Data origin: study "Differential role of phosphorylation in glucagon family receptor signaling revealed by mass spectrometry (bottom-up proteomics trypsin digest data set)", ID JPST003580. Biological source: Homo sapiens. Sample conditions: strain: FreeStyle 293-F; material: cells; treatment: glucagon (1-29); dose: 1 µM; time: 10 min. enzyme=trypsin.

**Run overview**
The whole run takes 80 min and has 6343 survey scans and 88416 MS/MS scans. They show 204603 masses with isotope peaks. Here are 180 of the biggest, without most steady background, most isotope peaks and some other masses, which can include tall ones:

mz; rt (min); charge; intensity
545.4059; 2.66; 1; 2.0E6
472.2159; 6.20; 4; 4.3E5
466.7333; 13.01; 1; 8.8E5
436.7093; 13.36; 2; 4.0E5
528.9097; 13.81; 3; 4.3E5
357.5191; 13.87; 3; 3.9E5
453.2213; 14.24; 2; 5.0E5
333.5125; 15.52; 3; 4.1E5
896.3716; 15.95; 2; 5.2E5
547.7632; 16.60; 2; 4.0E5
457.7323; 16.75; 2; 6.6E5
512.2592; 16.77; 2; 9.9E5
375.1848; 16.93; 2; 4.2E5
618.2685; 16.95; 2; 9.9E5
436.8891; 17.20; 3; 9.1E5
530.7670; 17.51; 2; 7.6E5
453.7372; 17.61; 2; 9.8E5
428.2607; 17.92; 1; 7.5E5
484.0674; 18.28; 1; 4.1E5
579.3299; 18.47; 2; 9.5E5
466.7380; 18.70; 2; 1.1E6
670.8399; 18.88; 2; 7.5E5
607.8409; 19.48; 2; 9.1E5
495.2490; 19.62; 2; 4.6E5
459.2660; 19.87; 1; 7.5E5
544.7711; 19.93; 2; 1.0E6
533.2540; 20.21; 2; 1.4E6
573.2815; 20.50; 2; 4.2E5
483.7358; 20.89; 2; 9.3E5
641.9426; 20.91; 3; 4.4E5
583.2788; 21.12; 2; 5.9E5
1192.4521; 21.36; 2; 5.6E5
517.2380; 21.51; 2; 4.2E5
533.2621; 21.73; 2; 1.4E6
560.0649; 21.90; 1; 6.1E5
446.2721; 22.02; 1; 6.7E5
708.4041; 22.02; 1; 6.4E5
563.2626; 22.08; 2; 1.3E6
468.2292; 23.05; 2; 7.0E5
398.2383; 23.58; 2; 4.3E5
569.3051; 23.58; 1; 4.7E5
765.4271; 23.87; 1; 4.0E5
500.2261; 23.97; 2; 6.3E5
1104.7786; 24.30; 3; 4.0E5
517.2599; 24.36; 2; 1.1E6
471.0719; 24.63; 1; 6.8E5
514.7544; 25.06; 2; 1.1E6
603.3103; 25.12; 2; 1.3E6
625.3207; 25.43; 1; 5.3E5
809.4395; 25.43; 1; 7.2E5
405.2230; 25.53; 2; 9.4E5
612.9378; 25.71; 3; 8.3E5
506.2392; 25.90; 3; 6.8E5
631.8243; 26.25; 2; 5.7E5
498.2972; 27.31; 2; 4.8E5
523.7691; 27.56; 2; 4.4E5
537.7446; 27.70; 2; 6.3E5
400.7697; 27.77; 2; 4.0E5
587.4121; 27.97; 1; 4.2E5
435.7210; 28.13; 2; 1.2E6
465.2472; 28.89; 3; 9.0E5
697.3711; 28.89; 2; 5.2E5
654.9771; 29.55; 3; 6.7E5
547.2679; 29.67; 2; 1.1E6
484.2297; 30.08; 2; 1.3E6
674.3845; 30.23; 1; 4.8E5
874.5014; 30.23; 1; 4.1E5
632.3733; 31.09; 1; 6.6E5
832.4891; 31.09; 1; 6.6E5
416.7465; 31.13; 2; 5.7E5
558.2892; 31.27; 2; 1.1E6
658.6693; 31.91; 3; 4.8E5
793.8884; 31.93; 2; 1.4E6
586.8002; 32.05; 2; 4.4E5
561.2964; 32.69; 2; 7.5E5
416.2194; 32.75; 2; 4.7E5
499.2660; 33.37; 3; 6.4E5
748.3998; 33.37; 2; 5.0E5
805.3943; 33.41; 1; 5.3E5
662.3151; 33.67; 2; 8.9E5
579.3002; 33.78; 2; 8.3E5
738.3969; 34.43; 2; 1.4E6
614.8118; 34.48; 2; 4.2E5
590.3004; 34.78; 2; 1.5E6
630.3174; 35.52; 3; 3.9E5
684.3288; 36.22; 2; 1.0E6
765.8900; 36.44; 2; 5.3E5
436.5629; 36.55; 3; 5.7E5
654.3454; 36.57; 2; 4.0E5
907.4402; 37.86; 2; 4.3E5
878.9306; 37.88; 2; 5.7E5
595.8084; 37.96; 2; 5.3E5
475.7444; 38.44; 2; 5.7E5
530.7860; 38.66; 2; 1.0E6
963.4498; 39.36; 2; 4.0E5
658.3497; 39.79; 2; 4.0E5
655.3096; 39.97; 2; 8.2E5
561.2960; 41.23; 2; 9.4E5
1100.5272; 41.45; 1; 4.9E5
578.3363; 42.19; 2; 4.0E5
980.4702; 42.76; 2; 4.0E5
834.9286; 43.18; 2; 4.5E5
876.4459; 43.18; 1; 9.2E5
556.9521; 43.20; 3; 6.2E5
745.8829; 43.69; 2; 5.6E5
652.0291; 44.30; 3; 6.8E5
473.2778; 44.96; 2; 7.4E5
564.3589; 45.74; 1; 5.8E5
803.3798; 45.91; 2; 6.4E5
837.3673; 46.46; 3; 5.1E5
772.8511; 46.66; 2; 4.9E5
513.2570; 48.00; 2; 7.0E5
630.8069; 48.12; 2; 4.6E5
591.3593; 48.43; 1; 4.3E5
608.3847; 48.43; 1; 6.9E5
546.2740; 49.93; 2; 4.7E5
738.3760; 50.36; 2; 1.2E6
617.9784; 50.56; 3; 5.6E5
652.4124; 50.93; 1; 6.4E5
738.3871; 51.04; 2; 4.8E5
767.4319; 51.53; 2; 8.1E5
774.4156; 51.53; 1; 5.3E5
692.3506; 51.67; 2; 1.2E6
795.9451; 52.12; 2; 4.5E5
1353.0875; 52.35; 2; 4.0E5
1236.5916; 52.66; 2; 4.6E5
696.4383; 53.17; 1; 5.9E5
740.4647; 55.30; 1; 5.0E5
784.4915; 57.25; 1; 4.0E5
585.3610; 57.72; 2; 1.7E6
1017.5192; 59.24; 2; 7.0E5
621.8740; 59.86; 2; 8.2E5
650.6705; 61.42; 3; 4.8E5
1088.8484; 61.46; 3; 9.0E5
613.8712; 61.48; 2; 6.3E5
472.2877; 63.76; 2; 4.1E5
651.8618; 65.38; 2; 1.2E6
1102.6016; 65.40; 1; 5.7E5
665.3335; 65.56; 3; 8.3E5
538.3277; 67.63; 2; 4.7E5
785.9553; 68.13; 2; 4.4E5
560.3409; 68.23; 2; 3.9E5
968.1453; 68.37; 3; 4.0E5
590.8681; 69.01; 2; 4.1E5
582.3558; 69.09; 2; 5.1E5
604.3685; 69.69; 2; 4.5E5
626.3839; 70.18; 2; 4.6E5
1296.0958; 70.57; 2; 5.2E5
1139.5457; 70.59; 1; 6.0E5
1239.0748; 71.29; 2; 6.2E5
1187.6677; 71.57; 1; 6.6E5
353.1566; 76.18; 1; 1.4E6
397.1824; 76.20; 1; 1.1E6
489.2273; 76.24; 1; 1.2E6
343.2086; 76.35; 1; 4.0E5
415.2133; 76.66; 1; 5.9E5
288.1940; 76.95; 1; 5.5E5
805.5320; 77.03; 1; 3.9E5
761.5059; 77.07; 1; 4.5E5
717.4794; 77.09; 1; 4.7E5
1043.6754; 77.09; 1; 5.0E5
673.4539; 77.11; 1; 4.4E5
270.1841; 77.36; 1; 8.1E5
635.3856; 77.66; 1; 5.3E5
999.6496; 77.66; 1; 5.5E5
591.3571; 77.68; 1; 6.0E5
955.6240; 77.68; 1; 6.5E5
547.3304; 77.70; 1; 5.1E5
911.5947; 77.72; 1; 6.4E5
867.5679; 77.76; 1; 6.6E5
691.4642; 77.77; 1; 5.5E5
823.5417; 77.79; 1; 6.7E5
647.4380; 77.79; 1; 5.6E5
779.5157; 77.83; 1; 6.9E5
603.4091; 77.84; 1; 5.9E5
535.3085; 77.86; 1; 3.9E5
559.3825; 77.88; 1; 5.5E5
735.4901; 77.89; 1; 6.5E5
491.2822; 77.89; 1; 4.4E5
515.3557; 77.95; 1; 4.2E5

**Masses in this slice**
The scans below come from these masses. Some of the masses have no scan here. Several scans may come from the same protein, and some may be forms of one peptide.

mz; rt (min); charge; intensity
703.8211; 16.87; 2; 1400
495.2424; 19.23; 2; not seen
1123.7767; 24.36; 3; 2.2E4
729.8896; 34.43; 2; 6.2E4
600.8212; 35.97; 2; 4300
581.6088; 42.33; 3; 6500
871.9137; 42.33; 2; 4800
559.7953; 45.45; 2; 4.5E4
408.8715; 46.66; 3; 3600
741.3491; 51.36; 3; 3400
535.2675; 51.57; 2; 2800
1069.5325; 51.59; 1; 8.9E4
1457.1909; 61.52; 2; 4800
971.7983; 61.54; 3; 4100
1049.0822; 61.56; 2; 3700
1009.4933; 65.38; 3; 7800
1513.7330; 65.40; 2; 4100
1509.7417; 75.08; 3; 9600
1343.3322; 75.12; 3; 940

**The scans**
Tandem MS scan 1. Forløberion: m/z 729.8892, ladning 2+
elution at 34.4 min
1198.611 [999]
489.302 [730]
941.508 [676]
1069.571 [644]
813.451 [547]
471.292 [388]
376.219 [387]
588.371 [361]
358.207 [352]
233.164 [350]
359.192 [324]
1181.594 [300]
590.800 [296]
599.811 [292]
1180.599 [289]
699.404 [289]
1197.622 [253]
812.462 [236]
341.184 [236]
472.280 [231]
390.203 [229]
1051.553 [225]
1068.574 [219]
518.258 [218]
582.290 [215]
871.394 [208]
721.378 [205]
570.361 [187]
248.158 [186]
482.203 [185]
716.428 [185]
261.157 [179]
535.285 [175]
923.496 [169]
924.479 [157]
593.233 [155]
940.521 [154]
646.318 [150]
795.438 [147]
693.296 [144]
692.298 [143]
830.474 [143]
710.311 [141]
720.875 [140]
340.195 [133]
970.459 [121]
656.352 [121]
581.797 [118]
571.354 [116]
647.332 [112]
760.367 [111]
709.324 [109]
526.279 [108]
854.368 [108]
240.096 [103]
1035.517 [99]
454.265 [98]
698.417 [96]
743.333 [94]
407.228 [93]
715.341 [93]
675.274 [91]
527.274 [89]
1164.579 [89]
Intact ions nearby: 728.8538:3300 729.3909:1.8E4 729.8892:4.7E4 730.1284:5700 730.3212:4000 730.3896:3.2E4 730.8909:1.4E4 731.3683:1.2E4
Ion assignments:
- 248.158: y2 +TK
- 376.219: y3 +Q
- 489.302: y4 +L
- 588.371: y5 +V
- 716.428: y6 +Q
- 813.451: y7 +N(-17.03)
- 407.228: y7++
- 941.508: y8 +Q
- 1069.571: y9 +Q
- 535.285: y9++
- 1198.611: y10 +E
- 599.811: y10++
- 656.352: y11++ +L
- 261.157: b2 +FL
- 390.203: b3 +E
- 518.258: b4 +Q
- 646.318: b5 +Q
- 743.333: b6 +N(-17.03)
- 871.394: b7 +Q
- 970.459: b8 +V
- 358.207: y3-H2O
- 359.192: y3-NH3
- 471.292: y4-H2O
- 472.280: y4-NH3
- 570.361: y5-H2O
- 571.354: y5-NH3
- 698.417: y6-H2O
- 699.404: y6-NH3
- 795.438: y7-H2O
- 923.496: y8-H2O
- 924.479: y8-NH3
- 1051.553: y9-H2O
- 526.279: y9-H2O++
- 1180.599: y10-H2O
- 1181.594: y10-NH3
- 590.800: y10-H2O++
- 647.332: y11-H2O++
- 854.368: b7-NH3
- 233.164: a2
- 715.341: a6
- 720.875: precursor-H2O++
- 721.378: precursor-NH3++
Best candidate: FLEQQN(-17.03)QVLQTK
Confidence: 0.70
From: Keratin, type II cytoskeletal 1 (KRT1, P04264) (or a close relative), a common contaminant, if the peptide is right

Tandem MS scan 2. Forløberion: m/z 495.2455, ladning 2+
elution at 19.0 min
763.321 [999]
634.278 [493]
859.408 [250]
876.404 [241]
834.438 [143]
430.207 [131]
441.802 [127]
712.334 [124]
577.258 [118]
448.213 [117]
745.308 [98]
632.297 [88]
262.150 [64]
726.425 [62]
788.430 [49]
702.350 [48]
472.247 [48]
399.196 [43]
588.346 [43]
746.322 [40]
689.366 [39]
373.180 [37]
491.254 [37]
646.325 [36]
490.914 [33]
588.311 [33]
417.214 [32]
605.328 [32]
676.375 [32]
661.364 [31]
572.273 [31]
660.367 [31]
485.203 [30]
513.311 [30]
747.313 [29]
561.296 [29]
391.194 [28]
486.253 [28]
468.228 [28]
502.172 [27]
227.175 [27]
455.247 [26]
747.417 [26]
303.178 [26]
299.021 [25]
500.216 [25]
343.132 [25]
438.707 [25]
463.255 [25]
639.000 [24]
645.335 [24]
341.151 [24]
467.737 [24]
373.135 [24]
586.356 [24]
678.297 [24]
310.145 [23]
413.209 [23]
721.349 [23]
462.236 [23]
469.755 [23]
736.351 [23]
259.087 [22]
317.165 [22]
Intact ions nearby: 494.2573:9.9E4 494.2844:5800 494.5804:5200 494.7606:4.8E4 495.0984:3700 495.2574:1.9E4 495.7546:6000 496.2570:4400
Ion assignments:
- 262.150: y2 +SR
- 448.213: y3 +E(+57.02)
- 577.258: y4 +E
- 634.278: y5 +G
- 763.321: y6 +E
- 876.404: y7 +L
- 438.707: y7++
- 227.175: b2 +LL
- 430.207: y3-H2O
- 745.308: y6-H2O
- 373.135: int(GEE(+57.02))
Best candidate: LLEGEE(+57.02)SR
Confidence: 0.55
Lower-ranked matches: LLEGE(+57.02)ESR (0.20)
From: Keratin, type II cytoskeletal 1 (KRT1, P04264) (or a close relative), a common contaminant, if the peptide is right

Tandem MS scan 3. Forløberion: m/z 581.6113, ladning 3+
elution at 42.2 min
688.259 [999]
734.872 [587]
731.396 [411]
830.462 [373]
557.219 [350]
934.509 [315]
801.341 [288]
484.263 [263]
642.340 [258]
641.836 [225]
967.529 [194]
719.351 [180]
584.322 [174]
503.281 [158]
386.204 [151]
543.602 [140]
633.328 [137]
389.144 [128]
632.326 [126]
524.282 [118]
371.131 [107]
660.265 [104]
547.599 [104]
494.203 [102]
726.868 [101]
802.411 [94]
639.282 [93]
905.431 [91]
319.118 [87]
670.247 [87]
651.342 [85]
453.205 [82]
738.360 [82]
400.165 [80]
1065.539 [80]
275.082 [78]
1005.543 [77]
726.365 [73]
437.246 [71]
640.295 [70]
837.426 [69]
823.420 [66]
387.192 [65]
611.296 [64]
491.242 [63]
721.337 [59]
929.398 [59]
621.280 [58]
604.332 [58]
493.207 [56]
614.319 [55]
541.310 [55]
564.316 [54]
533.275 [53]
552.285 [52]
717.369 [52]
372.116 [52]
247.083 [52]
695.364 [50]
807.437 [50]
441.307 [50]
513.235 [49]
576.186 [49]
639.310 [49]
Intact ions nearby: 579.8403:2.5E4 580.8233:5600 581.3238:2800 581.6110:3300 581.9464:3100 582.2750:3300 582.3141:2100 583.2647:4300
Ion assignments:
- 503.281: y4
- 632.326: y5 +E
- 731.396: y6 +V
- 830.462: y7 +V
- 967.529: y8 +H
- 484.263: y8++
- 584.322: y10++ +SI
- 641.836: y11++ +D
- 734.872: y12++ +W
- 275.082: b2 +(+57.02)-GC(+57.02)
- 576.186: b4 +WD
- 386.204: y3-H2O
- 387.192: y3-NH3
- 614.319: y5-H2O
- 633.328: y11-NH3++
- 726.365: y12-NH3++
- 247.083: a2
- 389.144: int(WDS)
- 642.340: y11++ M+1
- 726.868: y12-NH3++ M+1
Best candidate: (+57.02)-GC(+57.02)WDSIHVVEVQEK
Confidence: 0.85
From: F-actin-capping protein subunit beta (CAPZB, P47756)

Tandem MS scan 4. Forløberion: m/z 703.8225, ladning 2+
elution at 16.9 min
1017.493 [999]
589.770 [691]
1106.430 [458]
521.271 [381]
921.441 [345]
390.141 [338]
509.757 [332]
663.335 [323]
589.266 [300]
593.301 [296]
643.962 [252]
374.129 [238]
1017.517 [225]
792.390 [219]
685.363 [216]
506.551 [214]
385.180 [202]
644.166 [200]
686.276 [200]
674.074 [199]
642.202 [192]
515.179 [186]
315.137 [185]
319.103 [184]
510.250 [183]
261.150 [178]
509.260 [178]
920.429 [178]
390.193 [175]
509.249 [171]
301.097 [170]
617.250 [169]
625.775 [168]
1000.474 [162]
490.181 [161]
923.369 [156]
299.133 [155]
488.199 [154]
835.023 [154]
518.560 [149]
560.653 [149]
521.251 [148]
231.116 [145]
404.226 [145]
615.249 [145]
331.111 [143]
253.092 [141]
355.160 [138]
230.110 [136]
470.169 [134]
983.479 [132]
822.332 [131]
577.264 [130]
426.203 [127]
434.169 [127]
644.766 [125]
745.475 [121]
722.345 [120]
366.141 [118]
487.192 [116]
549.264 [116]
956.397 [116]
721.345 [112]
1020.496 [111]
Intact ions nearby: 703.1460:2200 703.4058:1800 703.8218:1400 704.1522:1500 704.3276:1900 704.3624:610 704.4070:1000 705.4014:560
Ion assignments:
- 521.271: y5
- 663.335: y7 +AA
- 792.390: y8 +E
- 920.429: y9 +Q
- 1017.493: y10 +P
- 509.249: y10++
- 589.266: y11++ +C(+57.02)
- 230.110: b3 +SAA
- 390.141: b4 +C(+57.02)
- 487.192: b5 +P
- 615.249: b6 +Q
- 1000.474: y10-NH3
- 956.397: b10-NH3
- 355.160: int(PQE)
Best candidate: SAAC(+57.02)PQEAASTASR
Confidence: 0.85
From: Cullin-associated NEDD8-dissociated protein 2 (CAND2, O75155)

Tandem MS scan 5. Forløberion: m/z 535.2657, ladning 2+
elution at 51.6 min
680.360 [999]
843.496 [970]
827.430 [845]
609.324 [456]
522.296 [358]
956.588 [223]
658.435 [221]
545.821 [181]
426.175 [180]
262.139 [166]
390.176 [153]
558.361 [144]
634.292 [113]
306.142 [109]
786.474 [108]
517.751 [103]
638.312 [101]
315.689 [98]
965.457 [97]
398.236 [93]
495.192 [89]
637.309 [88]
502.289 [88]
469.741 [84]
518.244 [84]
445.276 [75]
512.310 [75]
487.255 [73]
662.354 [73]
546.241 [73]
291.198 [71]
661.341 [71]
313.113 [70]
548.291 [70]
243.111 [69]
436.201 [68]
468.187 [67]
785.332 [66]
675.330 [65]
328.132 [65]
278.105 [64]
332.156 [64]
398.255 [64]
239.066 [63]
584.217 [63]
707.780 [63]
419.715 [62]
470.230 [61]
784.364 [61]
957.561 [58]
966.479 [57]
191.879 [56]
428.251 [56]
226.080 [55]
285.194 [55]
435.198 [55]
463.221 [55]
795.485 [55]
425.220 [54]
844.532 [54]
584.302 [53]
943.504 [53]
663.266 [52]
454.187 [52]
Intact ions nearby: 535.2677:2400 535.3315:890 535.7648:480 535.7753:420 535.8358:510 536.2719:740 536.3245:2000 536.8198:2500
Ion assignments:
- 262.139: y2 +DK
- 522.296: y4 +FI
- 609.324: y5 +S
- 680.360: y6 +A
- 827.430: y7 +F
- 243.111: b2 +NQ
- 390.176: b3 +F
- 662.354: y6-H2O
- 469.741: y8-NH3++
- 226.080: b2-NH3
- 306.142: int(FAS)
- 463.221: int(SFID)
Best candidate: NQFASFIDK
Confidence: 0.99
From: Keratin, type II cytoskeletal 1 (KRT1, P04264) (or a close relative), a common contaminant

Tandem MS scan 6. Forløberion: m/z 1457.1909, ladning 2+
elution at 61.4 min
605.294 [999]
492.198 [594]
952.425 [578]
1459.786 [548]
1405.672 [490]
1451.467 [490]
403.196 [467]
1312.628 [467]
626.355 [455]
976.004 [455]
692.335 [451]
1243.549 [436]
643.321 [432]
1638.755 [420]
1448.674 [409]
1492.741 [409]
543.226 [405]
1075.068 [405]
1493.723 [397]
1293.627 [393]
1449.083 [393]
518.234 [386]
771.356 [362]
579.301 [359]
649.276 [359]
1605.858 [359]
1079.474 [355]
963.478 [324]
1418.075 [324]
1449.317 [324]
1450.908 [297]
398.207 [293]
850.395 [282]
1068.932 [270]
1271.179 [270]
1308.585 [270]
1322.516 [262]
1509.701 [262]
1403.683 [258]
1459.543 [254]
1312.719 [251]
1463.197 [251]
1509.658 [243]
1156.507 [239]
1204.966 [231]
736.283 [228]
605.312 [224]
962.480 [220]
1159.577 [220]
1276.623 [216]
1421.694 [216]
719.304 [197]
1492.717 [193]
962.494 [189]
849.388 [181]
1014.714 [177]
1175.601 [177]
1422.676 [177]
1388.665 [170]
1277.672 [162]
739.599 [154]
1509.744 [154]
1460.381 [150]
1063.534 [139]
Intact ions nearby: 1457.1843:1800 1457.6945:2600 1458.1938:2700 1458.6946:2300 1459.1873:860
Ion assignments:
- 518.234: y4
- 649.276: y5 +M
- 849.388: y7 +LS
- 962.480: y8 +I
- 1175.601: y10 +NV
- 1276.623: y11 +T
- 1405.672: y12 +E
- 1492.717: y13 +S
- 605.294: b5
- 692.335: b6 +S
- 1079.474: b9 +QMQ
- 1308.585: b11 +TQ
- 1421.694: b12 +I
- 1388.665: y12-NH3
- 1403.683: b12-H2O
- 1448.674: precursor-NH3++
Best candidate: YQAELSQMQTQISETNVILSMDNNR
Confidence: 0.98
From: Keratin, type II cytoskeletal 1 (KRT1, P04264) (or a close relative), a common contaminant

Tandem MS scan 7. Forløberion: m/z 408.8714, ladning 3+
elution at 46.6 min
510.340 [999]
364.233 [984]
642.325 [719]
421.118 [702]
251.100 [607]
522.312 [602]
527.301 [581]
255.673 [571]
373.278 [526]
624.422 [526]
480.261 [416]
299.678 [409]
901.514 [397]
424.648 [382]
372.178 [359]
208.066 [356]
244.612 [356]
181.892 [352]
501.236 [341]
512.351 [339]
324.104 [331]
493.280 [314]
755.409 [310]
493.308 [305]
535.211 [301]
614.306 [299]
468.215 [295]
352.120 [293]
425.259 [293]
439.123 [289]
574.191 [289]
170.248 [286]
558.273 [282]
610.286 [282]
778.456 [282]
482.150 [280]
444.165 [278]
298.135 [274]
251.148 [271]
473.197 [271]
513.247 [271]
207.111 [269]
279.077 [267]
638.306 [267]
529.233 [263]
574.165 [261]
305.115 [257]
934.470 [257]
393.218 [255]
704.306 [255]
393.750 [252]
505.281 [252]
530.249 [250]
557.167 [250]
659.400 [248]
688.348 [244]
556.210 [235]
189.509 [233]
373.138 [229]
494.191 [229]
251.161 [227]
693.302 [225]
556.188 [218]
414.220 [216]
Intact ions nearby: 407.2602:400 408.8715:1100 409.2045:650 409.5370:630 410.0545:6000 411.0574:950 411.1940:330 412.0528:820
Ion assignments:
- 373.278: y3 +ILK
- 510.340: y4 +H
- 255.673: y4++
- 393.750: y6++ +YL
- 901.514: y7 +D
- 324.104: b2 +C(+57.02)Y
- 439.123: b3 +D
- 493.308: y4-NH3
- 421.118: b3-H2O
Best candidate: C(+57.02)YDYLHILK
Confidence: 0.85
From: Exportin-T (XPOT, O43592)

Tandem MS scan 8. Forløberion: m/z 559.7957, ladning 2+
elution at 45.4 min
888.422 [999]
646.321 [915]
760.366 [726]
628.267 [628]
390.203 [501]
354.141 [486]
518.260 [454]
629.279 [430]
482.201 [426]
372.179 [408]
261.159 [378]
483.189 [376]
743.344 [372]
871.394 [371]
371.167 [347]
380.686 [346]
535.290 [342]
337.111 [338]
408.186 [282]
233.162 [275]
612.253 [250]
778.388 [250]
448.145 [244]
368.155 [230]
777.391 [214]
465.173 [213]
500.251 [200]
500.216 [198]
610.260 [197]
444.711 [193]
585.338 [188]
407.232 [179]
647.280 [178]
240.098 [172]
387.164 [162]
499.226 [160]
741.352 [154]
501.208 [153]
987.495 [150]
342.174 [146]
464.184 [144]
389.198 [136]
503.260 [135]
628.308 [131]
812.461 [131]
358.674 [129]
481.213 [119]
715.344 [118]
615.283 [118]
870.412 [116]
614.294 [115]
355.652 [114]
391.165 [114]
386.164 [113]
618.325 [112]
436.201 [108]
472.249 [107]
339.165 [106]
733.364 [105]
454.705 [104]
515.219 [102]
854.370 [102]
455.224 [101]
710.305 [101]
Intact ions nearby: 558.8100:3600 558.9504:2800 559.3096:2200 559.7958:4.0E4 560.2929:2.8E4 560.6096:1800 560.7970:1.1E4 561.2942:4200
Ion assignments:
- 261.159: b2 +FL
- 390.203: b3 +E
- 518.260: b4 +Q
- 646.321: b5 +Q
- 760.366: b6 +N
- 888.422: b7 +Q
- 987.495: b8 +V
- 500.251: b4-H2O
- 628.308: b5-H2O
- 743.344: b6-NH3
- 870.412: b7-H2O
- 871.394: b7-NH3
- 233.162: a2
- 618.325: a5
- 368.155: int(EQQ-H2O)
- 371.167: int(QQN)
- 386.164: int(EQQ)
- 499.226: int(QQNQ)
Best candidate: FLEQQNQVL
Confidence: 0.99
From: Keratin, type II cytoskeletal 1 (KRT1, P04264) (or a close relative), a common contaminant

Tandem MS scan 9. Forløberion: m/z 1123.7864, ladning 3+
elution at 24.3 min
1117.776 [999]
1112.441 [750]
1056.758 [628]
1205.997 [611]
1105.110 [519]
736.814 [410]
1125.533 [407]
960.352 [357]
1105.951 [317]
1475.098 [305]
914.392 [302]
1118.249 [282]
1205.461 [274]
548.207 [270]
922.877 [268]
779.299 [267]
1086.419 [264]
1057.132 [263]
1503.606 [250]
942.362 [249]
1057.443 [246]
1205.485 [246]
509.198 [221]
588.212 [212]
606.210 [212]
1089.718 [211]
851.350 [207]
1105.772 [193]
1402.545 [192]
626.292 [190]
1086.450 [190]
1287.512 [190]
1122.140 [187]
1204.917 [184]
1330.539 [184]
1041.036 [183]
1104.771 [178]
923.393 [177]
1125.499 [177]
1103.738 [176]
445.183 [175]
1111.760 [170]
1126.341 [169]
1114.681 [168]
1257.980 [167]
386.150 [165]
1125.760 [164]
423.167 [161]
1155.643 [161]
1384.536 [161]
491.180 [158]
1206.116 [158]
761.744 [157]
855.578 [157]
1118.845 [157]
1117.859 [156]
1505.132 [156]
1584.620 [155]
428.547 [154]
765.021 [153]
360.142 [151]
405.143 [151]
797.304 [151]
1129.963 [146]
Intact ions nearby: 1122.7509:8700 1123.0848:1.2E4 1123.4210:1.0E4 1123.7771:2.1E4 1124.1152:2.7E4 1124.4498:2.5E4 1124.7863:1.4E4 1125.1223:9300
Ion assignments:
- 626.292: y6
- 914.392: y10
- 736.814: y16++
- 922.877: y22++
- 1205.485: y29++
- 1330.539: y31++ +SY
- 1402.545: y33++ +GS
- 1584.620: y37++
- 1056.758: y37+++
- 509.198: b5
- 797.304: b9
- 960.352: b10 +Y
- 491.180: b5-H2O
- 548.207: b6-H2O
- 779.299: b9-H2O
- 942.362: b10-H2O
- 1086.419: b12-H2O
- 1117.776: precursor-H2O+++
- 445.183: int(HGSY)
- 1205.997: y29++ M+1
Best candidate: (+57.02)-GSYGSGGSSYGSGGGSYGSGGGGGGHGSYGSGSSSGGYR
Confidence: 0.35
From: Keratin, type II cytoskeletal 1 (KRT1, P04264) (or a close relative), a common contaminant, if the peptide is right

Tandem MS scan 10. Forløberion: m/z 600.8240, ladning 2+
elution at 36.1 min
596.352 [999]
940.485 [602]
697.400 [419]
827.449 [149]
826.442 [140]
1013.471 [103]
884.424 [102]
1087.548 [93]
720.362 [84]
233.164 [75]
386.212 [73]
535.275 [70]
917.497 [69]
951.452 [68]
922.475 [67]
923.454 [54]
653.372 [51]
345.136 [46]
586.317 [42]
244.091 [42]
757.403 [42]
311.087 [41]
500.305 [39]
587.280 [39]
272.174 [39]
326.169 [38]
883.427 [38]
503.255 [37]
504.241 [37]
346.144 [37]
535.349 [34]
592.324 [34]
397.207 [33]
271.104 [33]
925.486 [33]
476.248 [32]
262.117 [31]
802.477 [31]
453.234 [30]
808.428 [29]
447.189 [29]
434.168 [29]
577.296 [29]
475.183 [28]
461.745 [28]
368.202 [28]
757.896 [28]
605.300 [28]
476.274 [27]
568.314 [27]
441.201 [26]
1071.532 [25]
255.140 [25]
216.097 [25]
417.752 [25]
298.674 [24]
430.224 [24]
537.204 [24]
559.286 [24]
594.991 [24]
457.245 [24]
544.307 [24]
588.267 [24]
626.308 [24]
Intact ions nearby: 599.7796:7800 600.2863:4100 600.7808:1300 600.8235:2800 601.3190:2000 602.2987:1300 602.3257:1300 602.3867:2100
Ion assignments:
- 272.174: y2 +PR
- 386.212: y3 +N
- 596.352: y5 +PI
- 298.674: y5++
- 697.400: y6 +T
- 826.442: y7 +E
- 940.485: y8 +N
- 1087.548: y9 +F
- 504.241: b4
- 605.300: b5 +T
- 368.202: y3-H2O
- 808.428: y7-H2O
- 922.475: y8-H2O
- 923.454: y8-NH3
- 461.745: y8-H2O++
- 535.275: y9-H2O++
- 587.280: b5-H2O
- 588.267: b5-NH3
- 233.164: a2
- 476.248: a4
- 577.296: a5
- 216.097: int(NE-CO)
- 244.091: int(NE)
- 262.117: int(FN)
- 827.449: y7 M+1
Best candidate: IFNETPINPR
Confidence: 0.99
From: Coatomer subunit gamma-2 (COPG2, Q9UBF2)

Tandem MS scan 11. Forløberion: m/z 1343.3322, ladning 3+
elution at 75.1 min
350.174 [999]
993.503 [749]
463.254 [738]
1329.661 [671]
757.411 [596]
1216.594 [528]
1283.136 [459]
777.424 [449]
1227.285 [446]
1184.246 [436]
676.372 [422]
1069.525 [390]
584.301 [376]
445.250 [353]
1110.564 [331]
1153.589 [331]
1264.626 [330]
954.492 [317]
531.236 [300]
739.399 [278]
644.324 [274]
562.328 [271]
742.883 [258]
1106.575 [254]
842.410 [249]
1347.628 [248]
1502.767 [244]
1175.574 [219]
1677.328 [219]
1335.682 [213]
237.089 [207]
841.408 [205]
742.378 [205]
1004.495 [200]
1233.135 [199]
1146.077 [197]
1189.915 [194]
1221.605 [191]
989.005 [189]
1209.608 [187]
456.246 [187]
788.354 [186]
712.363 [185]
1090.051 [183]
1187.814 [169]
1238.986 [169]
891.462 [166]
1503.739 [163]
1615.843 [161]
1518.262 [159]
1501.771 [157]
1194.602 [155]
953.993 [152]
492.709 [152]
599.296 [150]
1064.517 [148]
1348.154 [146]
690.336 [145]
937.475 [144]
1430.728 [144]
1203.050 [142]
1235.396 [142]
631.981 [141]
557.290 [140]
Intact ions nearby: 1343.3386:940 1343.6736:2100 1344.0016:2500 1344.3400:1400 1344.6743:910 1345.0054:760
Ion assignments:
- 237.089: y2 +SM
- 350.174: y3 +L
- 463.254: y4 +I
- 562.328: y5 +V
- 676.372: y6 +N
- 777.424: y7 +T
- 993.503: y9 +SE
- 1106.575: y10 +I
- 1335.682: y12 +TQ
- 456.246: b4
- 584.301: b5 +Q
- 712.363: b6 +Q
- 841.408: b7 +E
- 954.492: b8 +I
- 1069.525: b9 +D
- 1216.594: b10 +F
- 1329.661: b11 +L
- 1430.728: b12 +T
- 1501.771: b13 +A
- 445.250: y4-H2O
- 937.475: b8-NH3
- 1502.767: b13 M+1
Best candidate: LDNLQQEIDFLTALYQAELSQMQTQISETNVILSM
Confidence: 0.99
From: Keratin, type II cytoskeletal 1 (KRT1, P04264) (or a close relative), a common contaminant

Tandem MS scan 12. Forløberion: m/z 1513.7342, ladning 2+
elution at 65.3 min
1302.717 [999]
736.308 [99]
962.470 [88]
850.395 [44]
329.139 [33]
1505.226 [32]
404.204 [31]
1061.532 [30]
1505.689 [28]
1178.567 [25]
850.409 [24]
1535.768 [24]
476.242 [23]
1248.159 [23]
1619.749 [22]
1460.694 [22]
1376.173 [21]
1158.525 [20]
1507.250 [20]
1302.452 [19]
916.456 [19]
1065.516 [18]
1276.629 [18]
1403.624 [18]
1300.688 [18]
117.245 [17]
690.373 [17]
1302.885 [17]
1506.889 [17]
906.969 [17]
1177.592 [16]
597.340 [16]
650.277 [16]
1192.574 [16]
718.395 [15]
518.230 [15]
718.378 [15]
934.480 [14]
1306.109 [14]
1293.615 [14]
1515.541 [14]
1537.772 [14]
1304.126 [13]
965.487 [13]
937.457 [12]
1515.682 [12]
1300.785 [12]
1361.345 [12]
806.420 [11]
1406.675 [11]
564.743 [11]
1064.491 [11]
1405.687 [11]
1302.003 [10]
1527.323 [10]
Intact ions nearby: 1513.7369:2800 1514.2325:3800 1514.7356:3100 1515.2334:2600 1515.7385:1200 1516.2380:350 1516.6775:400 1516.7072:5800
Compared with scan 6, the neutral mass is about 113.09 Da heavier. Recurring here: that scan's y4, y8, y11 and y12. Shifted by that mass: scan 6's b5 to 718.378 (b6 here), b9 to 1192.574 (b10 here).
Ion assignments:
- 518.230: y4
- 736.308: y6 +SM
- 962.470: y8 +IL
- 1061.532: y9 +V
- 1276.629: y11 +TN
- 1405.687: y12 +E
- 476.242: b4
- 718.378: b6 +EL
- 1064.491: b9 +SQM
- 1192.574: b10 +Q
- 1293.615: b11 +T
- 916.456: b8-NH3
- 1505.226: precursor-NH3++
Best candidate: LYQAELSQMQTQISETNVILSMDNNR
Confidence: 0.90
From: Keratin, type II cytoskeletal 1 (KRT1, P04264) (or a close relative), a common contaminant

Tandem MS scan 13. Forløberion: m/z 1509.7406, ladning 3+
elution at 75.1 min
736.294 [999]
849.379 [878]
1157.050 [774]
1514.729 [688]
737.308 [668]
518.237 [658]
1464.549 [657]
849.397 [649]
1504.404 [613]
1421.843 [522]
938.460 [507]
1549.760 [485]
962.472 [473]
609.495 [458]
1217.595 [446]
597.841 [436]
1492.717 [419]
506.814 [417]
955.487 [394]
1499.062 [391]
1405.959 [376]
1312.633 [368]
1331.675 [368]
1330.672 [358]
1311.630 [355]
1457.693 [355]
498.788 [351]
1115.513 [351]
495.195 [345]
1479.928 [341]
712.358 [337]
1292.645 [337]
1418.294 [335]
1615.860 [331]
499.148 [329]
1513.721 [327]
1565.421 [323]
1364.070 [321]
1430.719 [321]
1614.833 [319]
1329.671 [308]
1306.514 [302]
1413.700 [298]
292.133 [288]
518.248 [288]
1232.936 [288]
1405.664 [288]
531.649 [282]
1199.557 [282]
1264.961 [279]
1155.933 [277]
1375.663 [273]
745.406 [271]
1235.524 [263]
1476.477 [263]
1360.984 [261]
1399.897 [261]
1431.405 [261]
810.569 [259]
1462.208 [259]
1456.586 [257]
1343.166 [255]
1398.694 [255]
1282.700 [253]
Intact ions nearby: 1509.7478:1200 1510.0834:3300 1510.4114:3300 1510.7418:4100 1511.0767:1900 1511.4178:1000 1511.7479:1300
Relative to scan 11, the neutral mass is about 499.23 Da heavier. Recurring here: scan 11's b6, b11 and b12. Moved by the same mass: scan 11's y3 to 849.397 (y7 here), y4 to 962.472 (y8 here), y9 to 1492.717 (y13 here).
Ion assignments:
- 518.237: y4
- 736.294: y6 +SM
- 849.397: y7 +L
- 962.472: y8 +I
- 1405.664: y12
- 1492.717: y13 +S
- 1311.630: y23++
- 1375.663: y24++ +Q
- 1513.721: y26++ +LY
- 712.358: b6
- 1329.671: b11
- 1430.719: b12 +T
- 1614.833: b14 +AL
- 1199.557: b10-NH3
- 1312.633: b11-NH3
- 1413.700: b12-NH3
- 1330.672: b11 M+1
- 1331.675: b11 M+2
Best candidate: LDNLQQEIDFLTALYQAELSQMQTQISETNVILSMDNNR
Confidence: 0.90
From: Keratin, type II cytoskeletal 1 (KRT1, P04264) (or a close relative), a common contaminant

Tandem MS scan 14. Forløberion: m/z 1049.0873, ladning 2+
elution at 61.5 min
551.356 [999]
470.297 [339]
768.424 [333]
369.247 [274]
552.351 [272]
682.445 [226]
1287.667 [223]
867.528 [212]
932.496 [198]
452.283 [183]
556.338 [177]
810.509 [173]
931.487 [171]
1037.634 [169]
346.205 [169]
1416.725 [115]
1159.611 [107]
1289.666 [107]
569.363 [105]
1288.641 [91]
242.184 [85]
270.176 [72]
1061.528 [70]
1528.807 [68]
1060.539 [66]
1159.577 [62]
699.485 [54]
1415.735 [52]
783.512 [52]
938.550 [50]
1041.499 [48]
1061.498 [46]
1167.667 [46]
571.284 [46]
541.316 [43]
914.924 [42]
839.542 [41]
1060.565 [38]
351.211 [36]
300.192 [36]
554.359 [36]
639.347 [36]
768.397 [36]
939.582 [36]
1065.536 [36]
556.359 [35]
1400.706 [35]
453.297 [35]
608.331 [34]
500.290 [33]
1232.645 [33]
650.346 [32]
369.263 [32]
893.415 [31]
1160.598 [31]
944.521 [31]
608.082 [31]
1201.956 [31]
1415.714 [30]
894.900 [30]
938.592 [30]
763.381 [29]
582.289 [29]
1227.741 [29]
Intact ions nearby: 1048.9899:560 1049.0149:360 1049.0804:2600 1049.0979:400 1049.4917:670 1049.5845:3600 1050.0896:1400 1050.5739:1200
Ion assignments:
- 346.205: y3 +AQK
- 556.338: y5 +PI
- 768.424: y7 +PD
- 931.487: y8 +Y
- 1060.539: y9 +E
- 1159.611: y10 +V
- 1287.667: y12 +GA
- 1415.714: y13 +Q
- 1528.807: y14 +I
- 270.176: b2 +(+57.02)-VL
- 369.247: b3 +V
- 470.297: b4 +T
- 569.363: b5 +V
- 682.445: b6 +I
- 810.509: b7 +Q
- 867.528: b8 +G
- 938.550: b9 +A
- 1037.634: b10 +V
- 452.283: b4-H2O
- 551.356: b5-H2O
- 242.184: a2
- 300.192: int(VTV)
- 932.496: y8 M+1
Best candidate: (+57.02)-VLVTVIQGAVEYPDPIAQK
Confidence: 0.75
From: Exportin-T (XPOT, O43592), if the peptide is right

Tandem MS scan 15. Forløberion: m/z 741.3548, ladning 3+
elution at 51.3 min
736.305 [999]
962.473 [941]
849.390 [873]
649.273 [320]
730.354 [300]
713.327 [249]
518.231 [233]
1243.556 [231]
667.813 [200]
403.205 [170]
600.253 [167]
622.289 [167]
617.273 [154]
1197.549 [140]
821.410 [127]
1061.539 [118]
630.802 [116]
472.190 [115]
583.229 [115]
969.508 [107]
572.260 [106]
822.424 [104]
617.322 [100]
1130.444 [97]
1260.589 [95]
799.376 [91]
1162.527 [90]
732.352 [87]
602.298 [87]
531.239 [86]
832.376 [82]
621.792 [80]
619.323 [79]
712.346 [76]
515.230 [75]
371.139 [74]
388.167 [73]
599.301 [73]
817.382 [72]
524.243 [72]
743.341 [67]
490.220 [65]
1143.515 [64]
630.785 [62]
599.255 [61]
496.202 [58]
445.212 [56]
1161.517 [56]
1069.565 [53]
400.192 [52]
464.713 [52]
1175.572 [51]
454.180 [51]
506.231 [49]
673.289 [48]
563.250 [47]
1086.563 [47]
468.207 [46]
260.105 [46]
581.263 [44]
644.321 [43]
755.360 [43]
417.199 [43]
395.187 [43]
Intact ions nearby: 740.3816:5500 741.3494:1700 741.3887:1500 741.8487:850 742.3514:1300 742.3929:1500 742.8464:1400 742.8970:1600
Compared with scan 6, this peptide measures about 691.32 Da lighter. The peaks in common include that scan's y4, y5, y7 and y8. Shifted by that mass: that scan's b11 to 617.273 (b5 here), b12 to 730.354 (b6 here).
Ion assignments:
- 403.205: y3 +NNR
- 518.231: y4 +D
- 649.273: y5 +M
- 736.305: y6 +S
- 849.390: y7 +L
- 962.473: y8 +I
- 1061.539: y9 +V
- 1175.572: y10 +N
- 260.105: b2 +QM
- 388.167: b3 +Q
- 617.273: b5 +TQ
- 730.354: b6 +I
- 817.382: b7 +S
- 1161.517: b10 +ETN
- 1260.589: b11 +V
- 371.139: b3-NH3
- 472.190: b4-NH3
- 599.255: b5-H2O
- 600.253: b5-NH3
- 712.346: b6-H2O
- 713.327: b6-NH3
- 799.376: b7-H2O
- 1143.515: b10-H2O
- 1243.556: b11-NH3
Best candidate: QMQTQISETNVILSMDNNR
Confidence: 0.99
From: Keratin, type II cytoskeletal 1 (KRT1, P04264) (or a close relative), a common contaminant

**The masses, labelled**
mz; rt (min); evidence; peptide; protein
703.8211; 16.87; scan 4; SAAC(+57.02)PQEAASTASR; CAND2
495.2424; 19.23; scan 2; LLEGEE(+57.02)SR (uncertain); KRT1 (or a close relative), a contaminant, if the peptide is right
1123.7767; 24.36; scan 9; (+57.02)-GSYGSGGSSYGSGGGSYGSGGGGGGHGSYGSGSSSGGYR (only a guess); KRT1 (or a close relative), a contaminant, if the peptide is right
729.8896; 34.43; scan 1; FLEQQN(-17.03)QVLQTK (uncertain); KRT1 (or a close relative), a contaminant, if the peptide is right
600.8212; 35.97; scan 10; IFNETPINPR; COPG2
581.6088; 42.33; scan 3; (+57.02)-GC(+57.02)WDSIHVVEVQEK; CAPZB
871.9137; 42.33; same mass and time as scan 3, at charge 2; (+57.02)-GC(+57.02)WDSIHVVEVQEK; CAPZB
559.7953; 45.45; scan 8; FLEQQNQVL; KRT1 (or a close relative), a contaminant
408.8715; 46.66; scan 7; C(+57.02)YDYLHILK; XPOT
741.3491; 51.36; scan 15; QMQTQISETNVILSMDNNR; KRT1 (or a close relative), a contaminant
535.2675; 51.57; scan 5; NQFASFIDK; KRT1 (or a close relative), a contaminant
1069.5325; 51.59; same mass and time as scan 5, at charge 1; NQFASFIDK; KRT1 (or a close relative), a contaminant
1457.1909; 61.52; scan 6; YQAELSQMQTQISETNVILSMDNNR; KRT1 (or a close relative), a contaminant
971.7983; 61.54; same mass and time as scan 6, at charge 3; YQAELSQMQTQISETNVILSMDNNR; KRT1 (or a close relative), a contaminant
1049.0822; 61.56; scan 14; (+57.02)-VLVTVIQGAVEYPDPIAQK (uncertain); XPOT, if the peptide is right
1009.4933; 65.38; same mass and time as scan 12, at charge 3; LYQAELSQMQTQISETNVILSMDNNR; KRT1 (or a close relative), a contaminant
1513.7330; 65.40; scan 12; LYQAELSQMQTQISETNVILSMDNNR; KRT1 (or a close relative), a contaminant
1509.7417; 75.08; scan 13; LDNLQQEIDFLTALYQAELSQMQTQISETNVILSMDNNR; KRT1 (or a close relative), a contaminant
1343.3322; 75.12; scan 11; LDNLQQEIDFLTALYQAELSQMQTQISETNVILSM; KRT1 (or a close relative), a contaminant

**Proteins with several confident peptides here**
- Scans 5, 6, 8, 11, 12, 13 and 15: 7 peptides of Keratin, type II cytoskeletal 1 (KRT1, P04264), a common contaminant. These scans cover residues 189-197, 200-208 and 305-343 of its 644 residues. 2 of the peptides could also come from a close relative. Scans 1, 2 and 9 may belong here too.